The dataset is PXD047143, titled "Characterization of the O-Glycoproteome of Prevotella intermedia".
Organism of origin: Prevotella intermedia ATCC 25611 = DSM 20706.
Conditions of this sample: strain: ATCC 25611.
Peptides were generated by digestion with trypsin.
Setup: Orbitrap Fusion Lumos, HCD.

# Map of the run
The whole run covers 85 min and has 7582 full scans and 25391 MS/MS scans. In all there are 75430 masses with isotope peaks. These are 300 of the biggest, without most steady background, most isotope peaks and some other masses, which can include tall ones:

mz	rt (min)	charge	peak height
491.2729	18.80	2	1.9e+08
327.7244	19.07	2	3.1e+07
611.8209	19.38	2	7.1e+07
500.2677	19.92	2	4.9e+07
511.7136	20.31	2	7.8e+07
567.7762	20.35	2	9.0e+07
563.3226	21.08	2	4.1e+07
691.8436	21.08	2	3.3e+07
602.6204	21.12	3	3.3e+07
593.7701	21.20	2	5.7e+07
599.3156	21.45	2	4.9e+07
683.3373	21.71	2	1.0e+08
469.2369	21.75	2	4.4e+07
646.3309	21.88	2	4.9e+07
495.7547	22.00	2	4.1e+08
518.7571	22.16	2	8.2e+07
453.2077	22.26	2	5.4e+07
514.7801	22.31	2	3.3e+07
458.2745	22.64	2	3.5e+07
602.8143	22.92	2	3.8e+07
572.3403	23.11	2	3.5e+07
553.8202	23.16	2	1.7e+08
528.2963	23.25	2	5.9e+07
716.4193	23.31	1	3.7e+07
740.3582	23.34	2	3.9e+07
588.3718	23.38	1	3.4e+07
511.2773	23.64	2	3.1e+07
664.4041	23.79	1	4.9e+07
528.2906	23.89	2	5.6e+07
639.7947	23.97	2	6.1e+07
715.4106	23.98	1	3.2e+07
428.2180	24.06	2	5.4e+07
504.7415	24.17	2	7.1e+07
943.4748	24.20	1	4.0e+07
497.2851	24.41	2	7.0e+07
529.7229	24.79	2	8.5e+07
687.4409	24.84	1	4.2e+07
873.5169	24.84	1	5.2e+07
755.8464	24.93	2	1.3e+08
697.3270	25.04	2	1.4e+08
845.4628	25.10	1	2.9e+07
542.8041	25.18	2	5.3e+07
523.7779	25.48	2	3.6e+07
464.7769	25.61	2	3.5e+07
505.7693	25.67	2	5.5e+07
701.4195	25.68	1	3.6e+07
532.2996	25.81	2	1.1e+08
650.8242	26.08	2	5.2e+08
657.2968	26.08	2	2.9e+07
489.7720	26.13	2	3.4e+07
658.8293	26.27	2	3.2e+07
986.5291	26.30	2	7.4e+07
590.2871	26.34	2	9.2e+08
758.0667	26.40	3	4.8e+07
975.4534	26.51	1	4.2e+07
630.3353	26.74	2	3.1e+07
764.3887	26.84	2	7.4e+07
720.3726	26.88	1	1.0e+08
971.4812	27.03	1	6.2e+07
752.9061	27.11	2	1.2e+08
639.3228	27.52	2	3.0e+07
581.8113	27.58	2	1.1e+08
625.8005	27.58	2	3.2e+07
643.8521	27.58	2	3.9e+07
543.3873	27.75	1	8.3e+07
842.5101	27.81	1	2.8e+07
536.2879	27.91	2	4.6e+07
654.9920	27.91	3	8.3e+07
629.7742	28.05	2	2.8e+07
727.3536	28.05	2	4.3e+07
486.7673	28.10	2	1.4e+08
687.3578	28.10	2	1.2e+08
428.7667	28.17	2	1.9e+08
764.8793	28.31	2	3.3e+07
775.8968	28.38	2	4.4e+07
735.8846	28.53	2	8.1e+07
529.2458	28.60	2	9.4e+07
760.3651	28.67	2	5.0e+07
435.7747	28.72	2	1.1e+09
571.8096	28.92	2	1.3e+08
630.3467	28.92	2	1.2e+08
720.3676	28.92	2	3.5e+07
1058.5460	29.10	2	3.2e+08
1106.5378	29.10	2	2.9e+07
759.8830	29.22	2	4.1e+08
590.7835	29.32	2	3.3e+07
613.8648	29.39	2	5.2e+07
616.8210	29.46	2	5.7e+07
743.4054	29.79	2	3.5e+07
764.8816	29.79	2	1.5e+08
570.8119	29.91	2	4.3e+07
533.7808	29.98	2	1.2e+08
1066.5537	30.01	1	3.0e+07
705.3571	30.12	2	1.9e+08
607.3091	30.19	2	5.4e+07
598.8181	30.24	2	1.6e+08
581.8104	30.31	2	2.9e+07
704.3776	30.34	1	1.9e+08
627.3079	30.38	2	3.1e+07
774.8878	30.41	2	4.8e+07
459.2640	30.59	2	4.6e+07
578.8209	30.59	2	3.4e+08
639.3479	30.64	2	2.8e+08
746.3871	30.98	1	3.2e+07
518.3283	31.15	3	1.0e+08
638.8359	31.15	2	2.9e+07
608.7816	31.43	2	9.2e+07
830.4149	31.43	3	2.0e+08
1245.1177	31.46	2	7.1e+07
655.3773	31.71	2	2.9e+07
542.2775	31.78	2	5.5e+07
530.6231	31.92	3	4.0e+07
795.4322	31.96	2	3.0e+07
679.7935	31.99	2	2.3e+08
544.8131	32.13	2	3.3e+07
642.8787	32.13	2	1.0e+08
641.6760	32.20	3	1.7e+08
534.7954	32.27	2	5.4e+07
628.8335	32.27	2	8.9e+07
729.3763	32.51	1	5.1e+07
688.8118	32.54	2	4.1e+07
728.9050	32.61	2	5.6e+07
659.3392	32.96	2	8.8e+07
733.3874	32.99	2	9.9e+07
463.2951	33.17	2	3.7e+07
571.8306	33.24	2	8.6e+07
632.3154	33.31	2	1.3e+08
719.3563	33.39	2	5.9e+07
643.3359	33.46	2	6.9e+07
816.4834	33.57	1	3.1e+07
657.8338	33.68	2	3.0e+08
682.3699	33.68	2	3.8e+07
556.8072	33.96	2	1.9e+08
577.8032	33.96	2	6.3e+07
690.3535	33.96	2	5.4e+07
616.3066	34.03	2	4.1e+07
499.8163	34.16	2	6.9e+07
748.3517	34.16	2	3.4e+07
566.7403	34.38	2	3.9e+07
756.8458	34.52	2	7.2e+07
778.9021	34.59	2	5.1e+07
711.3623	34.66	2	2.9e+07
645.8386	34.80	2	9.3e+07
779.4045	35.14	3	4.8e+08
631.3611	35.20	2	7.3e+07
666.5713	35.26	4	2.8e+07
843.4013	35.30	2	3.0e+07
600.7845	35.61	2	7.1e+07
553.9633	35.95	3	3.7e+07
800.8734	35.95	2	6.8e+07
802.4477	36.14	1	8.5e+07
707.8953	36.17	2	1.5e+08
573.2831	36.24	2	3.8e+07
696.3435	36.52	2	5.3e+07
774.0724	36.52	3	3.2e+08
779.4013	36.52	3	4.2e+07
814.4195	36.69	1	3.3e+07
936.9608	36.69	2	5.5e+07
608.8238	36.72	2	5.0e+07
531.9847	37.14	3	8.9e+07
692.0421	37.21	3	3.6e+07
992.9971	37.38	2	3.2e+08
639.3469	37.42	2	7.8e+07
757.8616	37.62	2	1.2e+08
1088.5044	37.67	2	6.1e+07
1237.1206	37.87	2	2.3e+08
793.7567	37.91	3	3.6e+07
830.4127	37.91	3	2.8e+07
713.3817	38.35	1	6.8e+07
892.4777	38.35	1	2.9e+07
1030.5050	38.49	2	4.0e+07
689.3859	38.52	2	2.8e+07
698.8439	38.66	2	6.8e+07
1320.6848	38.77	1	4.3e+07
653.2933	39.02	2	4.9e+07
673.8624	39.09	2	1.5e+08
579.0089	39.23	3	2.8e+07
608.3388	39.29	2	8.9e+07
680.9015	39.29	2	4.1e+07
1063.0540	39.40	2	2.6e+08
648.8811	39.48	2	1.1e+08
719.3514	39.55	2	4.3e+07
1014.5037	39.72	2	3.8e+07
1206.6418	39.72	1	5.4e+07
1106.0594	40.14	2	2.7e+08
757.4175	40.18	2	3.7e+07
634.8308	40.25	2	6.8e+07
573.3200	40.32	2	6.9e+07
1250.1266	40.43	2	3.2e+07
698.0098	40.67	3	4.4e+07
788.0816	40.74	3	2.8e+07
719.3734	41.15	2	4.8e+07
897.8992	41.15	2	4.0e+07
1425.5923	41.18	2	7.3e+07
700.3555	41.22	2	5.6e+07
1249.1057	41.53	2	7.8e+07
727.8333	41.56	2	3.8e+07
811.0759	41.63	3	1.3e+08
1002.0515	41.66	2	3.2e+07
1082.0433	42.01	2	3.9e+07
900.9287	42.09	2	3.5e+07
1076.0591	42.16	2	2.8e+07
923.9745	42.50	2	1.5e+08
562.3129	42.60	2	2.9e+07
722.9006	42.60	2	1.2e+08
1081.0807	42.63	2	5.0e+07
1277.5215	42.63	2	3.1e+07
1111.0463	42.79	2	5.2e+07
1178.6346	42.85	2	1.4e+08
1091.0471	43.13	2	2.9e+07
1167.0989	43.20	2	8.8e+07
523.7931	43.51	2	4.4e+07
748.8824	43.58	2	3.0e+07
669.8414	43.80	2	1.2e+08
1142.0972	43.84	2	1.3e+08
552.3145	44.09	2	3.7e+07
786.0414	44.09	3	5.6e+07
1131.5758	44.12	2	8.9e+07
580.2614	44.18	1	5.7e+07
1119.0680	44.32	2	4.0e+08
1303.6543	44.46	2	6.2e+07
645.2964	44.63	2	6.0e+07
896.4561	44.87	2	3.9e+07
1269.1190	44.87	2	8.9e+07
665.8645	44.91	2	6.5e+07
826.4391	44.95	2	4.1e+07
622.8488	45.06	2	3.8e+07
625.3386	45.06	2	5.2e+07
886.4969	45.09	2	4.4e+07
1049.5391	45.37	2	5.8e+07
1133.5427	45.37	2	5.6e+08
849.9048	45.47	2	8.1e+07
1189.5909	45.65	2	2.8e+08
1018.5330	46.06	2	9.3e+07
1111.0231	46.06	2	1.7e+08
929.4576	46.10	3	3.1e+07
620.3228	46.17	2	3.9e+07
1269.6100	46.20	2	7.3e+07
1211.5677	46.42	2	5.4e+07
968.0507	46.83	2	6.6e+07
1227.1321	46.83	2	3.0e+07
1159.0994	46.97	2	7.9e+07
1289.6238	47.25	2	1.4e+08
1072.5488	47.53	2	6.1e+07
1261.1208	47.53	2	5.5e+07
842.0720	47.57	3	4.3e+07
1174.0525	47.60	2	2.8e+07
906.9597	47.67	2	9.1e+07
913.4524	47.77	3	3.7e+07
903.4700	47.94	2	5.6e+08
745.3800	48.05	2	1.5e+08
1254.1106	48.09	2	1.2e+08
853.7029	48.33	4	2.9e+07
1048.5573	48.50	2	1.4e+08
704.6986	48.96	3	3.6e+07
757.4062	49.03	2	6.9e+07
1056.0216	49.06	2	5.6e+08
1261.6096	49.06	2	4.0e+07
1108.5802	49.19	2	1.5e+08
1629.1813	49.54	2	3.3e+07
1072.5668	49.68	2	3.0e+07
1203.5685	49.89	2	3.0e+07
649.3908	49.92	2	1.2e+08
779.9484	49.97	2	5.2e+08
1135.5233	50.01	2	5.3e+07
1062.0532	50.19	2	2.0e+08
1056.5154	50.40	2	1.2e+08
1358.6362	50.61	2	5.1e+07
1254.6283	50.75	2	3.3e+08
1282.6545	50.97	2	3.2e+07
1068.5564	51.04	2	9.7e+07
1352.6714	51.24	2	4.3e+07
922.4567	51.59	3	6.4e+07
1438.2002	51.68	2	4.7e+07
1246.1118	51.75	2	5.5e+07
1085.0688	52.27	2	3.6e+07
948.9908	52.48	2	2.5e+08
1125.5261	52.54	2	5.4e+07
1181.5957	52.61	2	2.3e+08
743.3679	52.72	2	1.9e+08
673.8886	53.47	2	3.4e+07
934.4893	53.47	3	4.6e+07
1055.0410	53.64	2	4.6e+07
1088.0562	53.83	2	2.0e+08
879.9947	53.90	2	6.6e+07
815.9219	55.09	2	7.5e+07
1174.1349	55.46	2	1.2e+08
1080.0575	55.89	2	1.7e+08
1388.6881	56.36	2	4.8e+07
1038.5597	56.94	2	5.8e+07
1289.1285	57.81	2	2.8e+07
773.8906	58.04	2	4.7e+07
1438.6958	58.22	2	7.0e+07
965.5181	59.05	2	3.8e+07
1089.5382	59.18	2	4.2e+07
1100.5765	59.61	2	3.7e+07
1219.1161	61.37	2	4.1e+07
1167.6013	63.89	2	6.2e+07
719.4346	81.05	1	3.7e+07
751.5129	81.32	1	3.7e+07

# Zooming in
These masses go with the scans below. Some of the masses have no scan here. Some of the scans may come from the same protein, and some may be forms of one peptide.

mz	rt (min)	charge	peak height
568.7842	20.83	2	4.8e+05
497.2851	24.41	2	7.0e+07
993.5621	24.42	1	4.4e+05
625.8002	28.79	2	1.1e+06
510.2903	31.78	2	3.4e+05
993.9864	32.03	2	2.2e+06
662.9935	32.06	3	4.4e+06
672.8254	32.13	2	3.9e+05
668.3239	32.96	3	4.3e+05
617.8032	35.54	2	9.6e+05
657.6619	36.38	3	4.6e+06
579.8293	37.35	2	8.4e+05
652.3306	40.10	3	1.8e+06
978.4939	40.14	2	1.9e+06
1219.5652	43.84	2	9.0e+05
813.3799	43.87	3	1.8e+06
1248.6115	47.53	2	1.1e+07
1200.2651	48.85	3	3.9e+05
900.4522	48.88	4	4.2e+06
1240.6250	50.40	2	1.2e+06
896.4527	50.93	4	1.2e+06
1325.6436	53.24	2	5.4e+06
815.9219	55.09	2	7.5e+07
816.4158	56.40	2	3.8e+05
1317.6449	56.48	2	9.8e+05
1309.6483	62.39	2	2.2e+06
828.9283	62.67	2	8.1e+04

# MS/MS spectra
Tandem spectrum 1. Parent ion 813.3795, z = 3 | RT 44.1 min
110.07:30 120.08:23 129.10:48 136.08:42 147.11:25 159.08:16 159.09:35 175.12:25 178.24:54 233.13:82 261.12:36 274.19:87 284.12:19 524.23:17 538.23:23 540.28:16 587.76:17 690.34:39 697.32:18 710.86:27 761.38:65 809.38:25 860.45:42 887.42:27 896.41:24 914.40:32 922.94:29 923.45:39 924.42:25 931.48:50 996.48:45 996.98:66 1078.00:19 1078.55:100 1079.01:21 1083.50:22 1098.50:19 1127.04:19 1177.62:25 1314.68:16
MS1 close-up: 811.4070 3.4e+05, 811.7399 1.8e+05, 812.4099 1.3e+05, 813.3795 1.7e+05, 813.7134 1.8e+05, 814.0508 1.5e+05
Annotated peaks:
immonium H 110.07
immonium F 120.08
immonium Y 136.08
a2 159.08
y1 175.12
int. PY-CO 233.13
int. PY 261.12
y2 274.19
b3 284.12
y6 690.34
y7 761.38
y8 860.45
y16 2+ 887.42
y17 2+ 922.94
y17 2+ isotope 923.45
y9 931.48
y18 2+ 996.48
y18 2+ isotope 996.98
y19 2+ 1078.00
y10 1078.55
y11 1177.62
y12 1314.68
Sequence: ADPYFANDETHVFAVASVDDVR
Reliability: high, 99%
Next best: -

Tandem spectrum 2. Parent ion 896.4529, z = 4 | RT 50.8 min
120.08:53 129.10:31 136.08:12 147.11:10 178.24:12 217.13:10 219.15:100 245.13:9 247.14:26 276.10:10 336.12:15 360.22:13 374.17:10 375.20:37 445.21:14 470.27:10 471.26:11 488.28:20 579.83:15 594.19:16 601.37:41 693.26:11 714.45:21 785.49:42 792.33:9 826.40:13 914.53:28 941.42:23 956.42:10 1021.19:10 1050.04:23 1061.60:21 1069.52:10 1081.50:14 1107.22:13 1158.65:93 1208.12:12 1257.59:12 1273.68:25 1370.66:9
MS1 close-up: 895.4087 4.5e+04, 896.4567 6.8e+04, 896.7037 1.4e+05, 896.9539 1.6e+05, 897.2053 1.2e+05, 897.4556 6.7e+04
Annotated peaks:
immonium F 120.08
y1-H2O 129.10
immonium Y 136.08
y1 147.11
int. PF-CO 217.13
a2 219.15
int. PF 245.13
b2 247.14
int. QM[+15.9949] 276.10
int. YGD 336.12
y3 360.22
int. PFE 374.17
b3 375.20
int. PFEA 445.21
y4-H2O 470.27
y4-NH3 471.26
y4 488.28
y10 2+ 579.83
y5 601.37
y6 714.45
y7 785.49
y8 914.53
b8 956.42
y27 3+ 1021.19
y18 2+ 1050.04
y9 1061.60
y10 1158.65
y21 2+ 1208.12
y11 1273.68
Sequence: FVQM[+15.9949]YGDVVLGMKPENKEDIDPFEAIIQNVK
Reliability: high, 98%
Next best: -

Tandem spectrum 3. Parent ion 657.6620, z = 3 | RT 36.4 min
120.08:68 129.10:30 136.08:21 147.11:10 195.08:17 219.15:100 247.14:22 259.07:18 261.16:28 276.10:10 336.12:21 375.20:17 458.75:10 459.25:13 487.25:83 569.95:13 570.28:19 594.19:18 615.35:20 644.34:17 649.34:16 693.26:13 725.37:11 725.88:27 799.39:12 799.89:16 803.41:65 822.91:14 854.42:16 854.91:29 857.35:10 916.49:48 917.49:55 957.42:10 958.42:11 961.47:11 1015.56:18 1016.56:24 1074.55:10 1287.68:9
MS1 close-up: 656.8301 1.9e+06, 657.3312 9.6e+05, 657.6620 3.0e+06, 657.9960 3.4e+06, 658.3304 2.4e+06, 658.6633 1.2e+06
Against scan 2, this peptide measures about 1611.82 Da lighter. Recurring here: scan 2's b2, b3 and y1.
Annotated peaks:
immonium F 120.08
y1-H2O 129.10
immonium Y 136.08
y1 147.11
a2 219.15
b2 247.14
y2 261.16
int. QM[+15.9949] 276.10
int. YGD 336.12
b3 375.20
y8 2+ 458.75
y4 487.25
y5 615.35
y13 2+ 725.37
y7 803.41
y15-NH3 2+ 854.42
y15-NH3 2+ isotope 854.91
b7 857.35
y8 916.49
y8 isotope 917.49
y9 1015.56
Sequence: FVQM[+15.9949]YGDVVLGMKPENK
Reliability: high, 99%
Next best: -

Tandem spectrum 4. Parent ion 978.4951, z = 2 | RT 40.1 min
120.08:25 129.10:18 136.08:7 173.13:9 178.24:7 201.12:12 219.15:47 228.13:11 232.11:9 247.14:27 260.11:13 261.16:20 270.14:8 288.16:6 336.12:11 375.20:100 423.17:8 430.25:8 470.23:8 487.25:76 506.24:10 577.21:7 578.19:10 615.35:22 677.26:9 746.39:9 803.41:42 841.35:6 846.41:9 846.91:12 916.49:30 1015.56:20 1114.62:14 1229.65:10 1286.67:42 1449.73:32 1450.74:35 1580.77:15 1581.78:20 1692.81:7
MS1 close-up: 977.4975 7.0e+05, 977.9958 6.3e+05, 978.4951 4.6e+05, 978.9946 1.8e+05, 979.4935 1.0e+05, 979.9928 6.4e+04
Annotated peaks:
immonium F 120.08
y1-H2O 129.10
immonium Y 136.08
a2 219.15
int. VQ 228.13
int. QM-CO 232.11
b2 247.14
int. QM 260.11
y2 261.16
int. YGD 336.12
b3 375.20
int. QMY 423.17
int. LGMK 430.25
y4-NH3 470.23
y4 487.25
b4 506.24
y5 615.35
y6 746.39
y7 803.41
b7 841.35
y15-NH3 2+ 846.41
y15-NH3 2+ isotope 846.91
y8 916.49
y9 1015.56
y10 1114.62
y11 1229.65
y12 1286.67
y13 1449.73
b13-H2O 1450.74
y14 1580.77
y14 isotope 1581.78
Sequence: FVQMYGDVVLGMKPENK as its M+1 isotope
Reliability: high, 99%
Next best: -

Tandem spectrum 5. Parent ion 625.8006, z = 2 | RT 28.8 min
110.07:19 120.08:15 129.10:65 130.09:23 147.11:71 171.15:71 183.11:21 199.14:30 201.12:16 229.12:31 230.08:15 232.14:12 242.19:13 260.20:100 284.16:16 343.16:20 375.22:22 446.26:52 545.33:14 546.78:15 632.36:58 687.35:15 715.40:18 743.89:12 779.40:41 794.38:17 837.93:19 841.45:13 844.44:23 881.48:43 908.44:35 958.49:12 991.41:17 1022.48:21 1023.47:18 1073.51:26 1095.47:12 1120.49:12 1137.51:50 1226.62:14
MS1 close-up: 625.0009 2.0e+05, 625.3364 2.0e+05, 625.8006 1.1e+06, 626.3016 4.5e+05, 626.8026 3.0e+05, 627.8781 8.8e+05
Annotated peaks:
y1-H2O 129.10
y1-NH3 130.09
y1 147.11
a2 201.12
b2 229.12
int. DN 230.08
y2-H2O 242.19
y2 260.20
b3 343.16
y3 375.22
y4 446.26
y5 545.33
y6 632.36
y7-CH4SO 715.40
y7 779.40
y8-CH4SO 844.44
y8 908.44
y9-CH4SO 958.49
b9 991.41
y9 1022.48
y10-CH4SO 1073.51
y10-NH3 1120.49
y10 1137.51
Sequence: LDNEM[+15.9949]SVADLK
Reliability: high, 99%
Next best: -

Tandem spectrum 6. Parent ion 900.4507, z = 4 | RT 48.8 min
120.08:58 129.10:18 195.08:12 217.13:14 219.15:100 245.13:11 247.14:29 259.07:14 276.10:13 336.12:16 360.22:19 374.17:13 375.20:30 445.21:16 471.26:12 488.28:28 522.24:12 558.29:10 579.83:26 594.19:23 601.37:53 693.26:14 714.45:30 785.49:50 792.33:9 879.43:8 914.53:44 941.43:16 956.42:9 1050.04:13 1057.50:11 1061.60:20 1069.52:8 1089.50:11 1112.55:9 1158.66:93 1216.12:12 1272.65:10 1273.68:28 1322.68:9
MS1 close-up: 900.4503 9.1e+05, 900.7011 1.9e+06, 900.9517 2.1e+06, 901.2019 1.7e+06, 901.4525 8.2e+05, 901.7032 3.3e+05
Relative to scan 2, this peptide measures about 15.99 Da heavier. Recurring here: scan 2's y6, y7, y8, y9, y10, y10 2+, y11 and y18 2+. Shifted by that mass, divided by the ion's charge: scan 2's y21 2+ to 1216.12.
Annotated peaks:
immonium F 120.08
y1-H2O 129.10
int. PF-CO 217.13
a2 219.15
int. PF 245.13
b2 247.14
int. QM[+15.9949] 276.10
int. YGD 336.12
y3 360.22
int. PFE 374.17
b3 375.20
int. PFEA 445.21
y4-NH3 471.26
y4 488.28
b4 522.24
int. PFEAI 558.29
y10 2+ 579.83
y5 601.37
y6 714.45
y7 785.49
y8 914.53
b8 956.42
y18 2+ 1050.04
y9 1061.60
y10 1158.66
y21 2+ 1216.12
y22 2+ 1272.65
y11 1273.68
Sequence: FVQM[+15.9949]YGDVVLGM[+15.9949]KPENKEDIDPFEAIIQNVK
Reliability: high, 99%
Next best: -

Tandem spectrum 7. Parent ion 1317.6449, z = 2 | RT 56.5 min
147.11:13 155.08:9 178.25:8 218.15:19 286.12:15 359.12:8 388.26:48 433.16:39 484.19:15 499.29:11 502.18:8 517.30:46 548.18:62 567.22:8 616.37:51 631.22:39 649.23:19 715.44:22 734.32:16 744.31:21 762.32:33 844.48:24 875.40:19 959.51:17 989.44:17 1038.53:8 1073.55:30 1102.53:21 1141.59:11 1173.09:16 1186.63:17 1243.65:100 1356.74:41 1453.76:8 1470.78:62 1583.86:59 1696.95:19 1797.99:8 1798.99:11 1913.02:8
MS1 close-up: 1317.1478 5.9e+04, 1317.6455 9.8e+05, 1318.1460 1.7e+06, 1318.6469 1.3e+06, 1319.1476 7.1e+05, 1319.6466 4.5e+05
Annotated peaks:
y1 147.11
int. PG 155.08
y2 218.15
int. MPG 286.12
int. NDE 359.12
y4 388.26
int. PGMM[+15.9949] 433.16
y5-H2O 499.29
y5 517.30
int. PGMM[+15.9949]D 548.18
y6 616.37
int. PGMM[+15.9949]DT 649.23
y7 715.44
y8 844.48
y9 959.51
y10 1073.55
y22 2+ 1173.09
y11 1186.63
y12 1243.65
y13 1356.74
y14-NH3 1453.76
y14 1470.78
y15 1583.86
y16 1696.95
y17 1797.99
y17 isotope 1798.99
y18 1913.02
Sequence: ASMPGMM[+15.9949]DTILNLGLNDEVVEGLAK
Reliability: low, 55%
Next best: ASMPGM[+15.9949]MDTILNLGLNDEVVEGLAK, low, 40%

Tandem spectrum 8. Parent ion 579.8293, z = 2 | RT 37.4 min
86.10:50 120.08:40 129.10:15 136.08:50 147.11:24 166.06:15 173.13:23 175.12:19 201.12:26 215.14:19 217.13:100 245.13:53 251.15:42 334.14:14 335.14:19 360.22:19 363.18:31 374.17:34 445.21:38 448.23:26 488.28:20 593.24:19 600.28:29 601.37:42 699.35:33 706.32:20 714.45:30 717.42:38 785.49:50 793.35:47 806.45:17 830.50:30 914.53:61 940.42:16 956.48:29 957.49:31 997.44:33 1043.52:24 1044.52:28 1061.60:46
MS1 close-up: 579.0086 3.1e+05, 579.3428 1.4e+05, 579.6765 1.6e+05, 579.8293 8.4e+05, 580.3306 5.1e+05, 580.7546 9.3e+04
Compared with scan 2, this peptide measures about 2424.14 Da lighter. The peaks in common include scan 2's y1, y3, y4, y5, y6, y7, y8 and y9.
Annotated peaks:
immonium L/I 86.10
immonium F 120.08
y1-H2O 129.10
y1 147.11
a2 217.13
b2 245.13
y3 360.22
b3 374.17
b4 445.21
y4 488.28
y5 601.37
y6 714.45
y7 785.49
y8 914.53
y9 1061.60
Sequence: PFEAIIQNVK
Reliability: high, 99%
Next best: -

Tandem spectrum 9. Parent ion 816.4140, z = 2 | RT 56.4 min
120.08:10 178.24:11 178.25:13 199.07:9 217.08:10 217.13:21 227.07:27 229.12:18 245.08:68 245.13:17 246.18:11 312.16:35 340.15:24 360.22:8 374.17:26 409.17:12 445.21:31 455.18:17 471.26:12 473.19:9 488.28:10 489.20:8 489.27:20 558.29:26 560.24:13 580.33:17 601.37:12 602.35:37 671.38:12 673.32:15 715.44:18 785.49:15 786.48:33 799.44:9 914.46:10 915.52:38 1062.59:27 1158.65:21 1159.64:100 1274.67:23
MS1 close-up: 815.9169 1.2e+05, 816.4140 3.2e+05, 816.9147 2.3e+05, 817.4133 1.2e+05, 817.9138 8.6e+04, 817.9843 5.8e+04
Annotated peaks:
immonium F 120.08
a2 217.08
int. PF-CO 217.13
b2-H2O 227.07
int. DI 229.12
b2 245.08
int. PF 245.13
y2 246.18
b3-H2O 340.15
y3 360.22
int. PFE 374.17
int. PFEA 445.21
b4-H2O 455.18
y4-H2O 471.26
b4 473.19
int. DPFE 489.20
y4 489.27
int. PFEAI 558.29
y10 2+ 580.33
y5 602.35
int. PFEAII 671.38
y6 715.44
y7 786.48
y8 915.52
y9 1062.59
y10 1159.64
y11 1274.67
Sequence: EDIDPFEAIIQ[+0.9840]NVK
Reliability: fairly high, 90%
Next best: EDIDPFEAIIQN[+0.9840]VK, very low, 5%

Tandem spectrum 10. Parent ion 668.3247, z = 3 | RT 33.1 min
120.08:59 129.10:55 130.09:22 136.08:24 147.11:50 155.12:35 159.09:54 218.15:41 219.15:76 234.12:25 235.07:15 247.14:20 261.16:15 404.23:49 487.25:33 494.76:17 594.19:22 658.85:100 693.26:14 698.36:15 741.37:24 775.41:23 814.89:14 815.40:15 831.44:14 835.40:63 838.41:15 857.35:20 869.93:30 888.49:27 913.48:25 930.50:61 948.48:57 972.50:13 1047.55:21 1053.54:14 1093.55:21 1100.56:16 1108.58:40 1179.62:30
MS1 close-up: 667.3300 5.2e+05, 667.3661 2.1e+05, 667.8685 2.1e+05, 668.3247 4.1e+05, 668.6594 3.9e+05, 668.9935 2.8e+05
Relative to scan 3, this peptide measures about 31.99 Da heavier. Shared peaks include scan 3's b2, b7, y1, y2 and y4. Shifted by that mass, divided by the ion's charge: that scan's y7 to 835.40, y8 to 948.48, y9 to 1047.55, y13 2+ to 741.37.
Annotated peaks:
immonium F 120.08
y1-H2O 129.10
y1-NH3 130.09
immonium Y 136.08
y1 147.11
a2 219.15
b2 247.14
y2 261.16
y4 487.25
y13 2+ 741.37
y14 2+ 814.89
y7 835.40
b7 857.35
y8 948.48
y9 1047.55
Sequence: FVQM[+15.9949]YGDVVLGM[+31.9898]KPENK
Reliability: fairly high, 90%
Next best: -

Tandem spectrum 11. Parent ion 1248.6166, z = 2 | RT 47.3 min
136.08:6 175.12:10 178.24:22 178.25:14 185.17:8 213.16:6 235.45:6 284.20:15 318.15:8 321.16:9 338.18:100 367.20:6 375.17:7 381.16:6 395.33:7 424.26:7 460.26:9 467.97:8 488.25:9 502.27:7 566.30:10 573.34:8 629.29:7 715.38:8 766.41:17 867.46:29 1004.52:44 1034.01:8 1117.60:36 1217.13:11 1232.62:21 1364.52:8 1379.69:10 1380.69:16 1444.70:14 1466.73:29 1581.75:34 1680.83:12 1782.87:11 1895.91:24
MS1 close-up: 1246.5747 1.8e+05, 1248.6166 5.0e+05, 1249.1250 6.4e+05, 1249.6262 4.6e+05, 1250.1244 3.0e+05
Annotated peaks:
immonium Y 136.08
y1 175.12
a2 185.17
b2 213.16
b3 284.20
int. VAM[+15.9949] 318.15
y2-NH3 321.16
y2 338.18
int. VAM[+15.9949]G 375.17
b5-CH4SO 424.26
a5 460.26
b5 488.25
y4 566.30
b7 715.38
y6 766.41
y7 867.46
y8 1004.52
y9 1117.60
y10 1232.62
y11 1379.69
y11 isotope 1380.69
y12 1466.73
y13 1581.75
y14 1680.83
y16 1895.91
Sequence: IVAM[+15.9949]GINTVDSFDIHTSILDYR
Reliability: fairly high, 90%
Next best: -

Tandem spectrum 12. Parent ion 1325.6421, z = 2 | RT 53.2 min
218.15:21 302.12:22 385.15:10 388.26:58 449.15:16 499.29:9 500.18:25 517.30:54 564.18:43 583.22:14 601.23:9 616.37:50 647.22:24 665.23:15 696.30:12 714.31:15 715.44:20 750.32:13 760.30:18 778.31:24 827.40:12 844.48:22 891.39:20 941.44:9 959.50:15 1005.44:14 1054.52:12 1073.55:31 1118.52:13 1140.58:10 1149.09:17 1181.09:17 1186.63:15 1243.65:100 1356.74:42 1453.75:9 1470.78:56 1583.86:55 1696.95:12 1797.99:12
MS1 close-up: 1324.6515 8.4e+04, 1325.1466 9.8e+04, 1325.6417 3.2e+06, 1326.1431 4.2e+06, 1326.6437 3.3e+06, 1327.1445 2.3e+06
Annotated peaks:
y2 218.15
int. PGM[+15.9949] 302.12
y4 388.26
int. PGM[+15.9949]M[+15.9949] 449.15
y5-H2O 499.29
y5 517.30
int. PGM[+15.9949]M[+15.9949]D 564.18
y6 616.37
int. PGM[+15.9949]M[+15.9949]DT 665.23
y7 715.44
y8 844.48
y9 959.50
y10 1073.55
y22-CH4SO 2+ 1149.09
y22 2+ 1181.09
y11 1186.63
y12 1243.65
y13 1356.74
y14-NH3 1453.75
y14 1470.78
y15 1583.86
y16 1696.95
y17 1797.99
Sequence: ASMPGM[+15.9949]M[+15.9949]DTILNLGLNDEVVEGLAK
Reliability: fairly high, 95%
Next best: -

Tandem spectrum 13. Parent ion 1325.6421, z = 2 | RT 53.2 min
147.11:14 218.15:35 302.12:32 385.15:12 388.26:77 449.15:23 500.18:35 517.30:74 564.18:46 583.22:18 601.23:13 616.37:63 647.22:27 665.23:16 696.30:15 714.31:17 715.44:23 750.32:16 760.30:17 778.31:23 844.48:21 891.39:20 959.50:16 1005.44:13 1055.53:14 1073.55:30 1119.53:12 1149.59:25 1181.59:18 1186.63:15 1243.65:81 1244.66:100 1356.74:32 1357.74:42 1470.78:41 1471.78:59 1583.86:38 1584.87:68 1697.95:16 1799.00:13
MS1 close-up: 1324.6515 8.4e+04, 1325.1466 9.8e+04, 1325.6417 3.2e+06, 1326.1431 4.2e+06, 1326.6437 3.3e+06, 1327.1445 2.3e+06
Same precursor as scan 12 and at about the same time. Recurring here: that scan's y8, y9, y10, y11, y12, y13, y14 and y15.
Annotated peaks:
y1 147.11
y2 218.15
int. PGM[+15.9949] 302.12
y4 388.26
int. PGM[+15.9949]M[+15.9949] 449.15
y5 517.30
int. PGM[+15.9949]M[+15.9949]D 564.18
y6 616.37
int. PGM[+15.9949]M[+15.9949]DT 665.23
y7 715.44
y8 844.48
y9 959.50
y10-H2O 1055.53
y10 1073.55
y11 1186.63
y12 1243.65
y12 isotope 1244.66
y13 1356.74
y13 isotope 1357.74
y14 1470.78
y14 isotope 1471.78
y15 1583.86
y15 isotope 1584.87
Sequence: ASMPGM[+15.9949]M[+15.9949]DTILNLGLNDEVVEGLAK
Reliability: medium, 65%
Next best: ASM[+15.9949]PGMM[+15.9949]DTILNLGLNDEVVEGLAK, very low, 20%; ASM[+15.9949]PGM[+15.9949]MDTILNLGLNDEVVEGLAK, very low, 15%

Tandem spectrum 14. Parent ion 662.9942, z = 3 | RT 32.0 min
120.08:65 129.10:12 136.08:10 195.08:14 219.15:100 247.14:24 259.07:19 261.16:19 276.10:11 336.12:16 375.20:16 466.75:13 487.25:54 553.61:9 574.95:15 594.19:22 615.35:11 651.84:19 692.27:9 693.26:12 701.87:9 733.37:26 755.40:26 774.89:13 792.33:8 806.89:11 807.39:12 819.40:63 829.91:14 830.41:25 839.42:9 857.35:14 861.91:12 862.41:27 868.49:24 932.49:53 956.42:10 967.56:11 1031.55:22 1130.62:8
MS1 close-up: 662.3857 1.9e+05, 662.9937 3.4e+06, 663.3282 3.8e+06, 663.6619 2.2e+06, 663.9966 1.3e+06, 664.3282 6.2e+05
Against scan 3, this peptide measures about 16.00 Da heavier. Recurring here: that scan's b2, b3, b7, y2, y4 and y5. Moved by the same mass, divided by the ion's charge: that scan's y7 to 819.40, y8 to 932.49, y8 2+ to 466.75, y9 to 1031.55, y13 2+ to 733.37.
Annotated peaks:
immonium F 120.08
y1-H2O 129.10
immonium Y 136.08
a2 219.15
b2 247.14
y2 261.16
int. QM[+15.9949] 276.10
int. YGD 336.12
b3 375.20
y8 2+ 466.75
y4 487.25
y5 615.35
y12 2+ 651.84
y13 2+ 733.37
y7-CH4SO 755.40
y14-CH4SO 2+ 774.89
y14 2+ 806.89
y14 2+ isotope 807.39
y7 819.40
b7 857.35
y15-H2O 2+ 861.91
y15-NH3 2+ 862.41
y8-CH4SO 868.49
y8 932.49
b8 956.42
y9-CH4SO 967.56
y9 1031.55
y10 1130.62
Sequence: FVQM[+15.9949]YGDVVLGM[+15.9949]KPENK
Reliability: high, 99%
Next best: -

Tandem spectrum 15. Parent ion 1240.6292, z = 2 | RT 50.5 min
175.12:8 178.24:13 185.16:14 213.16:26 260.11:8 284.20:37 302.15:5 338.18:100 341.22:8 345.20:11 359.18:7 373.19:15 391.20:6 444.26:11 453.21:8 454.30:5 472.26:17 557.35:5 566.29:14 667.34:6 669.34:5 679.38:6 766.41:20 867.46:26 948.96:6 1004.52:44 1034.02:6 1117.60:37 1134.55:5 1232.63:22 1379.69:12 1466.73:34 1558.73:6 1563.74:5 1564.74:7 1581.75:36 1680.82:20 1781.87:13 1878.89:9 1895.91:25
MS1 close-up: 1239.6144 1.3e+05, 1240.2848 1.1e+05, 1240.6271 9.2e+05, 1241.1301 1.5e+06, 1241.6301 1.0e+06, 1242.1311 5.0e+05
Relative to scan 11, this peptide measures about 15.97 Da lighter. Recurring here: scan 11's y8, y9, y10, y11, y12, y13, y14 and y16.
Annotated peaks:
y1 175.12
a2 185.16
b2 213.16
int. AMG 260.11
b3 284.20
int. VAM 302.15
y2 338.18
int. VAMG 359.18
int. AMGI 373.19
a5 444.26
y3 453.21
b5 472.26
y4 566.29
y5 679.38
y6 766.41
y7 867.46
y8 1004.52
y9 1117.60
y20 2+ 1134.55
y10 1232.63
y11 1379.69
y12 1466.73
y13-H2O 1563.74
y13-NH3 1564.74
y13 1581.75
y14 1680.82
y15 1781.87
y16-NH3 1878.89
y16 1895.91
Sequence: IVAMGINTVDSFDIHTSILDYR
Reliability: high, 99%
Next best: -

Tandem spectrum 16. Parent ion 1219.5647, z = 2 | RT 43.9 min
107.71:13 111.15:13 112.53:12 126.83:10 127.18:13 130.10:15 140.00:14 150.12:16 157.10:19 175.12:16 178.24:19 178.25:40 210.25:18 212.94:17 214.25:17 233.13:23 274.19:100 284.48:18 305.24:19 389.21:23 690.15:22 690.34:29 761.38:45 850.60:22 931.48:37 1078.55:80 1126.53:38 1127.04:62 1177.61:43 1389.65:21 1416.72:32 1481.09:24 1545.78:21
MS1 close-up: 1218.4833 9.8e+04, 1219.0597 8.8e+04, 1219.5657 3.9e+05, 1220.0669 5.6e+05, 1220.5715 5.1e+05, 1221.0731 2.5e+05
Same neutral mass as scan 1, in a different charge state and at about the same time. Shared peaks include that scan's y1, y2, y6, y7, y9, y10 and y11.
Annotated peaks:
y1 175.12
y2 274.19
y3 389.21
y6 690.34
y7 761.38
y9 931.48
y10 1078.55
y20 2+ 1126.53
y20 2+ isotope 1127.04
y11 1177.61
Sequence: ADPYFANDETHVFAVASVDDVR
Reliability: fairly high, 90%
Next best: -

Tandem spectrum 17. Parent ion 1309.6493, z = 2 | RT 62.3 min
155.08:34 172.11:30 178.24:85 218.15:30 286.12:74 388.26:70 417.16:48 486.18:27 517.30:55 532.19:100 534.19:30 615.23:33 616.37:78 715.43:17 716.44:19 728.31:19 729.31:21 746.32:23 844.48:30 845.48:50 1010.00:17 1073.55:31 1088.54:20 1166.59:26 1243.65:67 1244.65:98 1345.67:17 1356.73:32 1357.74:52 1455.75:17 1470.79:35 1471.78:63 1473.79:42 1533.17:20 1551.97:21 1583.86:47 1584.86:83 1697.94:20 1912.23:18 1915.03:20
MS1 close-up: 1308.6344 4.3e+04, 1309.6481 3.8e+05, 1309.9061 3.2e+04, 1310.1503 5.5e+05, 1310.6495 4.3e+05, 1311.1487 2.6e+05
Compared with scan 12, this peptide measures about 31.99 Da lighter. The peaks in common include scan 12's y6, y7, y8, y10, y12, y13, y14 and y15.
Annotated peaks:
y2 218.15
int. MPG 286.12
y4 388.26
int. MPGM 417.16
y5 517.30
int. PGMMD 532.19
y6 616.37
y7 715.43
y8 844.48
y10 1073.55
y12 1243.65
y12 isotope 1244.65
y13 1356.73
y13 isotope 1357.74
y14 1470.79
y15 1583.86
y15 isotope 1584.86
Sequence: ASMPGMMDTILNLGLNDEVVEGLAK
Reliability: fairly high, 90%
Next best: -

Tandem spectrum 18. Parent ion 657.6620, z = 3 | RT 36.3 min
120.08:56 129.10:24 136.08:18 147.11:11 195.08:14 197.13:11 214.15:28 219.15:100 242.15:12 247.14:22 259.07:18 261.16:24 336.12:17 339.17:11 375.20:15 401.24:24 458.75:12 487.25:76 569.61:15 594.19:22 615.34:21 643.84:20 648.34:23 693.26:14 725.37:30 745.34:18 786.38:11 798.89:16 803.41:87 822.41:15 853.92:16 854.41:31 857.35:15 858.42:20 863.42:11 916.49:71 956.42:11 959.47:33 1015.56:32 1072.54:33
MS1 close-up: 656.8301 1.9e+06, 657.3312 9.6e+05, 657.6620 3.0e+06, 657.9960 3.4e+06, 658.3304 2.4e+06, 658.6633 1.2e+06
The same precursor as scan 3 and at about the same time. The peaks in common include that scan's y2, y4, y5, y7, y8, y8 2+, y9 and y13 2+.
Annotated peaks:
immonium F 120.08
y1-H2O 129.10
immonium Y 136.08
y1 147.11
a2 219.15
b2 247.14
y2 261.16
int. YGD 336.12
b3 375.20
y8 2+ 458.75
y4 487.25
y5 615.34
y12 2+ 643.84
y13 2+ 725.37
y7-NH3 786.38
y14 2+ 798.89
y7 803.41
y15-H2O 2+ 853.92
y15-NH3 2+ 854.41
b7 857.35
y8 916.49
b8 956.42
y9 1015.56
Sequence: FVQM[+15.9949]YGDVVLGMKPENK
Reliability: high, 99%
Next best: -

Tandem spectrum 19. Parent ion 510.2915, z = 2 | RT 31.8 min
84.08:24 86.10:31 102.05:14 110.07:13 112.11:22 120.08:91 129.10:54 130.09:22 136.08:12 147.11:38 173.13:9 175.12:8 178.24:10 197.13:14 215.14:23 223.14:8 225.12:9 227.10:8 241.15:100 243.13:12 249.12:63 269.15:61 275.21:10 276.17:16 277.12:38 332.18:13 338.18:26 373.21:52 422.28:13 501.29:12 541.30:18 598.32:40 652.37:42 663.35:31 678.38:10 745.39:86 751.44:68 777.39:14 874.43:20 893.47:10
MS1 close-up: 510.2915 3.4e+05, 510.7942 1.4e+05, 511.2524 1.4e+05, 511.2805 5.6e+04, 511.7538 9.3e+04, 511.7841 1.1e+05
Annotated peaks:
immonium K-NH3 84.08
immonium L/I 86.10
immonium E 102.05
immonium F 120.08
y1-H2O 129.10
y1-NH3 130.09
y1 147.11
a2 241.15
int. EF-CO 249.12
b2 269.15
y2 275.21
int. FK 276.17
int. EF 277.12
y3 422.28
p-H2O 2+ 501.29
y5 652.37
y6 751.44
Sequence: [+26.0157]-ELVTEFKK
Reliability: medium, 80%
Next best: -

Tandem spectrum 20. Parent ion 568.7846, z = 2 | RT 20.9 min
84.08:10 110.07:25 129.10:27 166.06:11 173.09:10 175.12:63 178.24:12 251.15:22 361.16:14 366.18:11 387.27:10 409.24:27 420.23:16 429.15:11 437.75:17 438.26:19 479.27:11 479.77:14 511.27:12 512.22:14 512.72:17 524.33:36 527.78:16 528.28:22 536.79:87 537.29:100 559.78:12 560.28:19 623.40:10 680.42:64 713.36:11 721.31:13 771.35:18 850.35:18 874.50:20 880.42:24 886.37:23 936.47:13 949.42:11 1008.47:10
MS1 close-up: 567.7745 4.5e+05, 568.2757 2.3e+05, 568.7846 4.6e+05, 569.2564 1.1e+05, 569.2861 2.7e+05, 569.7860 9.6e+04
Annotated peaks:
immonium H 110.07
y1 175.12
y3 387.27
y7 2+ 409.24
y8 2+ 437.75
y8 2+ isotope 438.26
y9-CH4SO 2+ 479.27
y9 2+ 511.27
y4 524.33
p-CH4SO 2+ 536.79
p-CH4SO 2+ isotope 537.29
p-H2O 2+ 559.78
y5 623.40
y6 680.42
y8 874.50
Sequence: DM[+15.9949]GHGVHLVR
Reliability: high, 99%
Next best: -

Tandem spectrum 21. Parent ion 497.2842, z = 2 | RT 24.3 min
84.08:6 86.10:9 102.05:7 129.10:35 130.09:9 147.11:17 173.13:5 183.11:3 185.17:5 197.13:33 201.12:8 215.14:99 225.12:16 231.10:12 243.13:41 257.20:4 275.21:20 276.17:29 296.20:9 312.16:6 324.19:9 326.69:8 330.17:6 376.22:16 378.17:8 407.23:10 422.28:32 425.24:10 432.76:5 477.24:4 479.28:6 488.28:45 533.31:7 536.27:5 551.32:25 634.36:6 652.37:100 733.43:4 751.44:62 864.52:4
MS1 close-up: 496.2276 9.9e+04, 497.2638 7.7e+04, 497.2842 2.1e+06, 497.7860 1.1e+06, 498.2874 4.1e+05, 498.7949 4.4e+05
Annotated peaks:
immonium K-NH3 84.08
immonium L/I 86.10
a1 102.05
y1-H2O 129.10
y1-NH3 130.09
y1 147.11
int. VT-CO 173.13
int. VT-H2O 183.11
int. VT 201.12
a2 215.14
b2-H2O 225.12
int. TE 231.10
b2 243.13
y2-H2O 257.20
y2 275.21
int. FK 276.17
int. VTE-H2O 312.16
b3-H2O 324.19
y5 2+ 326.69
int. VTE 330.17
y6 2+ 376.22
int. TEF 378.17
y3 422.28
b4-H2O 425.24
y7 2+ 432.76
int. VTEF 477.24
p-H2O 2+ 488.28
y4-H2O 533.31
y4 551.32
y5-H2O 634.36
y5 652.37
y6-H2O 733.43
y6 751.44
y7 864.52
Sequence: ELVTEFKK
Reliability: high, 99%
Next best: -

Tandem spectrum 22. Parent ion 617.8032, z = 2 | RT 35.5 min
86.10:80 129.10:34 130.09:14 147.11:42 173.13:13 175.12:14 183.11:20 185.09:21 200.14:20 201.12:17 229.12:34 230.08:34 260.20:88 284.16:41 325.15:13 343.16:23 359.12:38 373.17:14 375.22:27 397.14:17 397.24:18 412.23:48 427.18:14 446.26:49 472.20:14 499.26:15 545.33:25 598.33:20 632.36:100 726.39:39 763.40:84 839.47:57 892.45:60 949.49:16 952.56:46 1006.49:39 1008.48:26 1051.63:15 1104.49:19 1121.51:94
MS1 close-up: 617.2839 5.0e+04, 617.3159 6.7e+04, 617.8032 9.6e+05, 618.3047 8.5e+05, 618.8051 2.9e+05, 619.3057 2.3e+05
Relative to scan 5, the neutral mass is about 15.99 Da lighter. The peaks in common include scan 5's b2, b3, y1, y2, y3, y4, y5 and y6. Shifted by that mass: that scan's y7 to 763.40, y8 to 892.45, y9 to 1006.49, y10 to 1121.51.
Annotated peaks:
immonium L/I 86.10
y1-H2O 129.10
y1-NH3 130.09
y1 147.11
a2 201.12
b2 229.12
int. DN 230.08
y2 260.20
b3-H2O 325.15
b3 343.16
int. DNE 359.12
int. SVAD 373.17
y3 375.22
y4 446.26
b4 472.20
y5 545.33
y6 632.36
y7 763.40
y8 892.45
y9 1006.49
y10-NH3 1104.49
y10 1121.51
Sequence: LDNEMSVADLK
Reliability: high, 99%
Next best: -

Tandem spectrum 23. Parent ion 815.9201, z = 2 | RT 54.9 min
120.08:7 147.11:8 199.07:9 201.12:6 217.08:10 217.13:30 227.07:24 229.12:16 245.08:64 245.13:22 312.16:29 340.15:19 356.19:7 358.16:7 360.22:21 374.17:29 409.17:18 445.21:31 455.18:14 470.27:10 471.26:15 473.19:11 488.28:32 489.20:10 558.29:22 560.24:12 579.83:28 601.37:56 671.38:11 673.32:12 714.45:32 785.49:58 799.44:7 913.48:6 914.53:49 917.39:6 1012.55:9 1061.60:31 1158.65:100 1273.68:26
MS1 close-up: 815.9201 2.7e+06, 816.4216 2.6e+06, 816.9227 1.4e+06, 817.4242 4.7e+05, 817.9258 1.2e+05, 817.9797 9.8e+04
Relative to scan 9, the neutral mass is about 0.99 Da lighter. Recurring here: scan 9's b2, b4 and y3. Moved by the same mass: scan 9's y4 to 488.28, y5 to 601.37, y6 to 714.45, y7 to 785.49, y8 to 914.53.
Annotated peaks:
immonium F 120.08
y1 147.11
int. DI-CO 201.12
a2 217.08
int. PF-CO 217.13
b2-H2O 227.07
int. DI 229.12
b2 245.08
int. PF 245.13
b3-H2O 340.15
int. IQN 356.19
b3 358.16
y3 360.22
int. PFE 374.17
int. PFEA 445.21
b4-H2O 455.18
y4-H2O 470.27
y4-NH3 471.26
b4 473.19
y4 488.28
int. DPFE 489.20
int. PFEAI 558.29
y10 2+ 579.83
y5 601.37
int. PFEAII 671.38
y6 714.45
y7 785.49
y8 914.53
b8 917.39
y9 1061.60
y10 1158.65
y11 1273.68
Sequence: EDIDPFEAIIQNVK
Reliability: high, 99%
Next best: -

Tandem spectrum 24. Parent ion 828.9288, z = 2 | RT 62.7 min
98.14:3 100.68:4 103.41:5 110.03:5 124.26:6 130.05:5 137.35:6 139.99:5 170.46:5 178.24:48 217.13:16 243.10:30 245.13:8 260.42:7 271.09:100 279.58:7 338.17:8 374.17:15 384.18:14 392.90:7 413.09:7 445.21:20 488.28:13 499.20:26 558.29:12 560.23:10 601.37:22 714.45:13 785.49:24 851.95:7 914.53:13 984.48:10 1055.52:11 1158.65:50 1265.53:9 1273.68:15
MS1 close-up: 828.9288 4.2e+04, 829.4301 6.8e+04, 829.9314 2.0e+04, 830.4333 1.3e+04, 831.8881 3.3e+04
Relative to scan 23, this peptide measures about 26.02 Da heavier. Shared peaks include that scan's y4, y5, y6, y7, y8, y10 and y11. Shifted by that mass: scan 23's b2 to 271.09, b3 to 384.18, b4 to 499.20.
Annotated peaks:
int. PF-CO 217.13
a2 243.10
int. PF 245.13
b2 271.09
int. PFE 374.17
b3 384.18
int. PFEA 445.21
y4 488.28
b4 499.20
int. PFEAI 558.29
y5 601.37
y6 714.45
y7 785.49
y8 914.53
y10 1158.65
y11 1273.68
Sequence: [+26.0157]-EDIDPFEAIIQNVK
Reliability: fairly high, 90%
Next best: -

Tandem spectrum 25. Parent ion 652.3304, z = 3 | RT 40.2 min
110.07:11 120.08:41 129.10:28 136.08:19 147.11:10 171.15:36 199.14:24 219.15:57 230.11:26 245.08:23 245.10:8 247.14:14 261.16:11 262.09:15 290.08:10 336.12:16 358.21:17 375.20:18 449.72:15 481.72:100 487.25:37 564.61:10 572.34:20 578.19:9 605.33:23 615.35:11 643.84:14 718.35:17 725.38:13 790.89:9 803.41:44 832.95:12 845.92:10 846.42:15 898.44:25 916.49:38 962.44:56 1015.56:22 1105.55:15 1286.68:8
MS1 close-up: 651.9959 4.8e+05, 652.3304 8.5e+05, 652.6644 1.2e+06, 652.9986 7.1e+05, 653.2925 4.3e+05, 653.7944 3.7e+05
Against scan 3, the neutral mass is about 15.99 Da lighter. Shared peaks include scan 3's y1, y2, y4, y5, y7, y8, y9 and y13 2+.
Annotated peaks:
immonium F 120.08
y1-H2O 129.10
immonium Y 136.08
y1 147.11
int. VV-CO 171.15
int. VV 199.14
a2 219.15
b2 247.14
y2 261.16
int. YGD 336.12
b3 375.20
y4 487.25
y5 615.35
y12 2+ 643.84
y13 2+ 725.38
y14 2+ 790.89
y7 803.41
y15-H2O 2+ 845.92
y15-NH3 2+ 846.42
y8 916.49
y9 1015.56
y12 1286.68
Sequence: FVQMYGDVVLGMKPENK
Reliability: high, 99%
Next best: -

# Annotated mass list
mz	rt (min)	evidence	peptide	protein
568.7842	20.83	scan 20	DM[+15.9949]GHGVHLVR	Meso-diaminopimelate D-dehydrogenase (A0A0S3UJ72)
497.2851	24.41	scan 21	ELVTEFKK	Pyruvate, phosphate dikinase (A0A2A6EHQ0)
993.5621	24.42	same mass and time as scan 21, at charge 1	ELVTEFKK	Pyruvate, phosphate dikinase (A0A2A6EHQ0)
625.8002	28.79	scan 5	LDNEM[+15.9949]SVADLK	Pyruvate, phosphate dikinase (A0A2A6EHQ0)
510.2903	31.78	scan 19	[+26.0157]-ELVTEFKK (uncertain)	Pyruvate, phosphate dikinase (A0A2A6EHQ0), if the peptide is right
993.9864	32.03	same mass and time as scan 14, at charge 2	FVQM[+15.9949]YGDVVLGM[+15.9949]KPENK	Pyruvate, phosphate dikinase (A0A2A6EHQ0)
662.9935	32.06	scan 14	FVQM[+15.9949]YGDVVLGM[+15.9949]KPENK	Pyruvate, phosphate dikinase (A0A2A6EHQ0)
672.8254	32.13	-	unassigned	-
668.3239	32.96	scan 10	FVQM[+15.9949]YGDVVLGM[+31.9898]KPENK	Pyruvate, phosphate dikinase (A0A2A6EHQ0)
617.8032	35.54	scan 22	LDNEMSVADLK	Pyruvate, phosphate dikinase (A0A2A6EHQ0)
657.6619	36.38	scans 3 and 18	FVQM[+15.9949]YGDVVLGMKPENK	Pyruvate, phosphate dikinase (A0A2A6EHQ0)
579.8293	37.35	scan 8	PFEAIIQNVK	Pyruvate, phosphate dikinase (A0A2A6EHQ0)
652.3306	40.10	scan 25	FVQMYGDVVLGMKPENK	Pyruvate, phosphate dikinase (A0A2A6EHQ0)
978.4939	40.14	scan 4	FVQMYGDVVLGMKPENK as its M+1 isotope	Pyruvate, phosphate dikinase (A0A2A6EHQ0)
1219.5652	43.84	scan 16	ADPYFANDETHVFAVASVDDVR	Meso-diaminopimelate D-dehydrogenase (A0A0S3UJ72)
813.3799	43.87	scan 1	ADPYFANDETHVFAVASVDDVR	Meso-diaminopimelate D-dehydrogenase (A0A0S3UJ72)
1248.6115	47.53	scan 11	IVAM[+15.9949]GINTVDSFDIHTSILDYR	Meso-diaminopimelate D-dehydrogenase (A0A0S3UJ72)
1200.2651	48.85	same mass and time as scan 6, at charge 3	FVQM[+15.9949]YGDVVLGM[+15.9949]KPENKEDIDPFEAIIQNVK	Pyruvate, phosphate dikinase (A0A2A6EHQ0)
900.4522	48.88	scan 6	FVQM[+15.9949]YGDVVLGM[+15.9949]KPENKEDIDPFEAIIQNVK	Pyruvate, phosphate dikinase (A0A2A6EHQ0)
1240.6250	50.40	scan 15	IVAMGINTVDSFDIHTSILDYR	Meso-diaminopimelate D-dehydrogenase (A0A0S3UJ72)
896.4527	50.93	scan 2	FVQM[+15.9949]YGDVVLGMKPENKEDIDPFEAIIQNVK	Pyruvate, phosphate dikinase (A0A2A6EHQ0)
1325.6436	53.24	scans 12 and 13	ASMPGM[+15.9949]M[+15.9949]DTILNLGLNDEVVEGLAK	Pyruvate, phosphate dikinase (A0A2A6EHQ0)
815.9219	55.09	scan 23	EDIDPFEAIIQNVK	Pyruvate, phosphate dikinase (A0A2A6EHQ0)
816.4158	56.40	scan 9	EDIDPFEAIIQ[+0.9840]NVK (site uncertain)	Pyruvate, phosphate dikinase (A0A2A6EHQ0)
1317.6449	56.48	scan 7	ASMPGMM[+15.9949]DTILNLGLNDEVVEGLAK (site uncertain)	Pyruvate, phosphate dikinase (A0A2A6EHQ0)
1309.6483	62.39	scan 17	ASMPGMMDTILNLGLNDEVVEGLAK	Pyruvate, phosphate dikinase (A0A2A6EHQ0)
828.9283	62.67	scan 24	[+26.0157]-EDIDPFEAIIQNVK	Pyruvate, phosphate dikinase (A0A2A6EHQ0)

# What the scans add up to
- Scans 1, 11, 15, 16 and 20: 3 peptides of Meso-diaminopimelate D-dehydrogenase (CLI71_10825, A0A0S3UJ72). These scans cover residues 80-101 and 202-233 of its 299 residues.
- Scans 2, 3, 4, 5, 6, 7, 8, 9, 10, 12, 13, 14, 17, 18, 21, 22, 23, 24 and 25: 7 peptides of Pyruvate, phosphate dikinase (CLI71_02495, A0A2A6EHQ0). These scans cover residues 103-127, 142-172 and 179-197 of its 907 residues. Scan 19 may belong here too.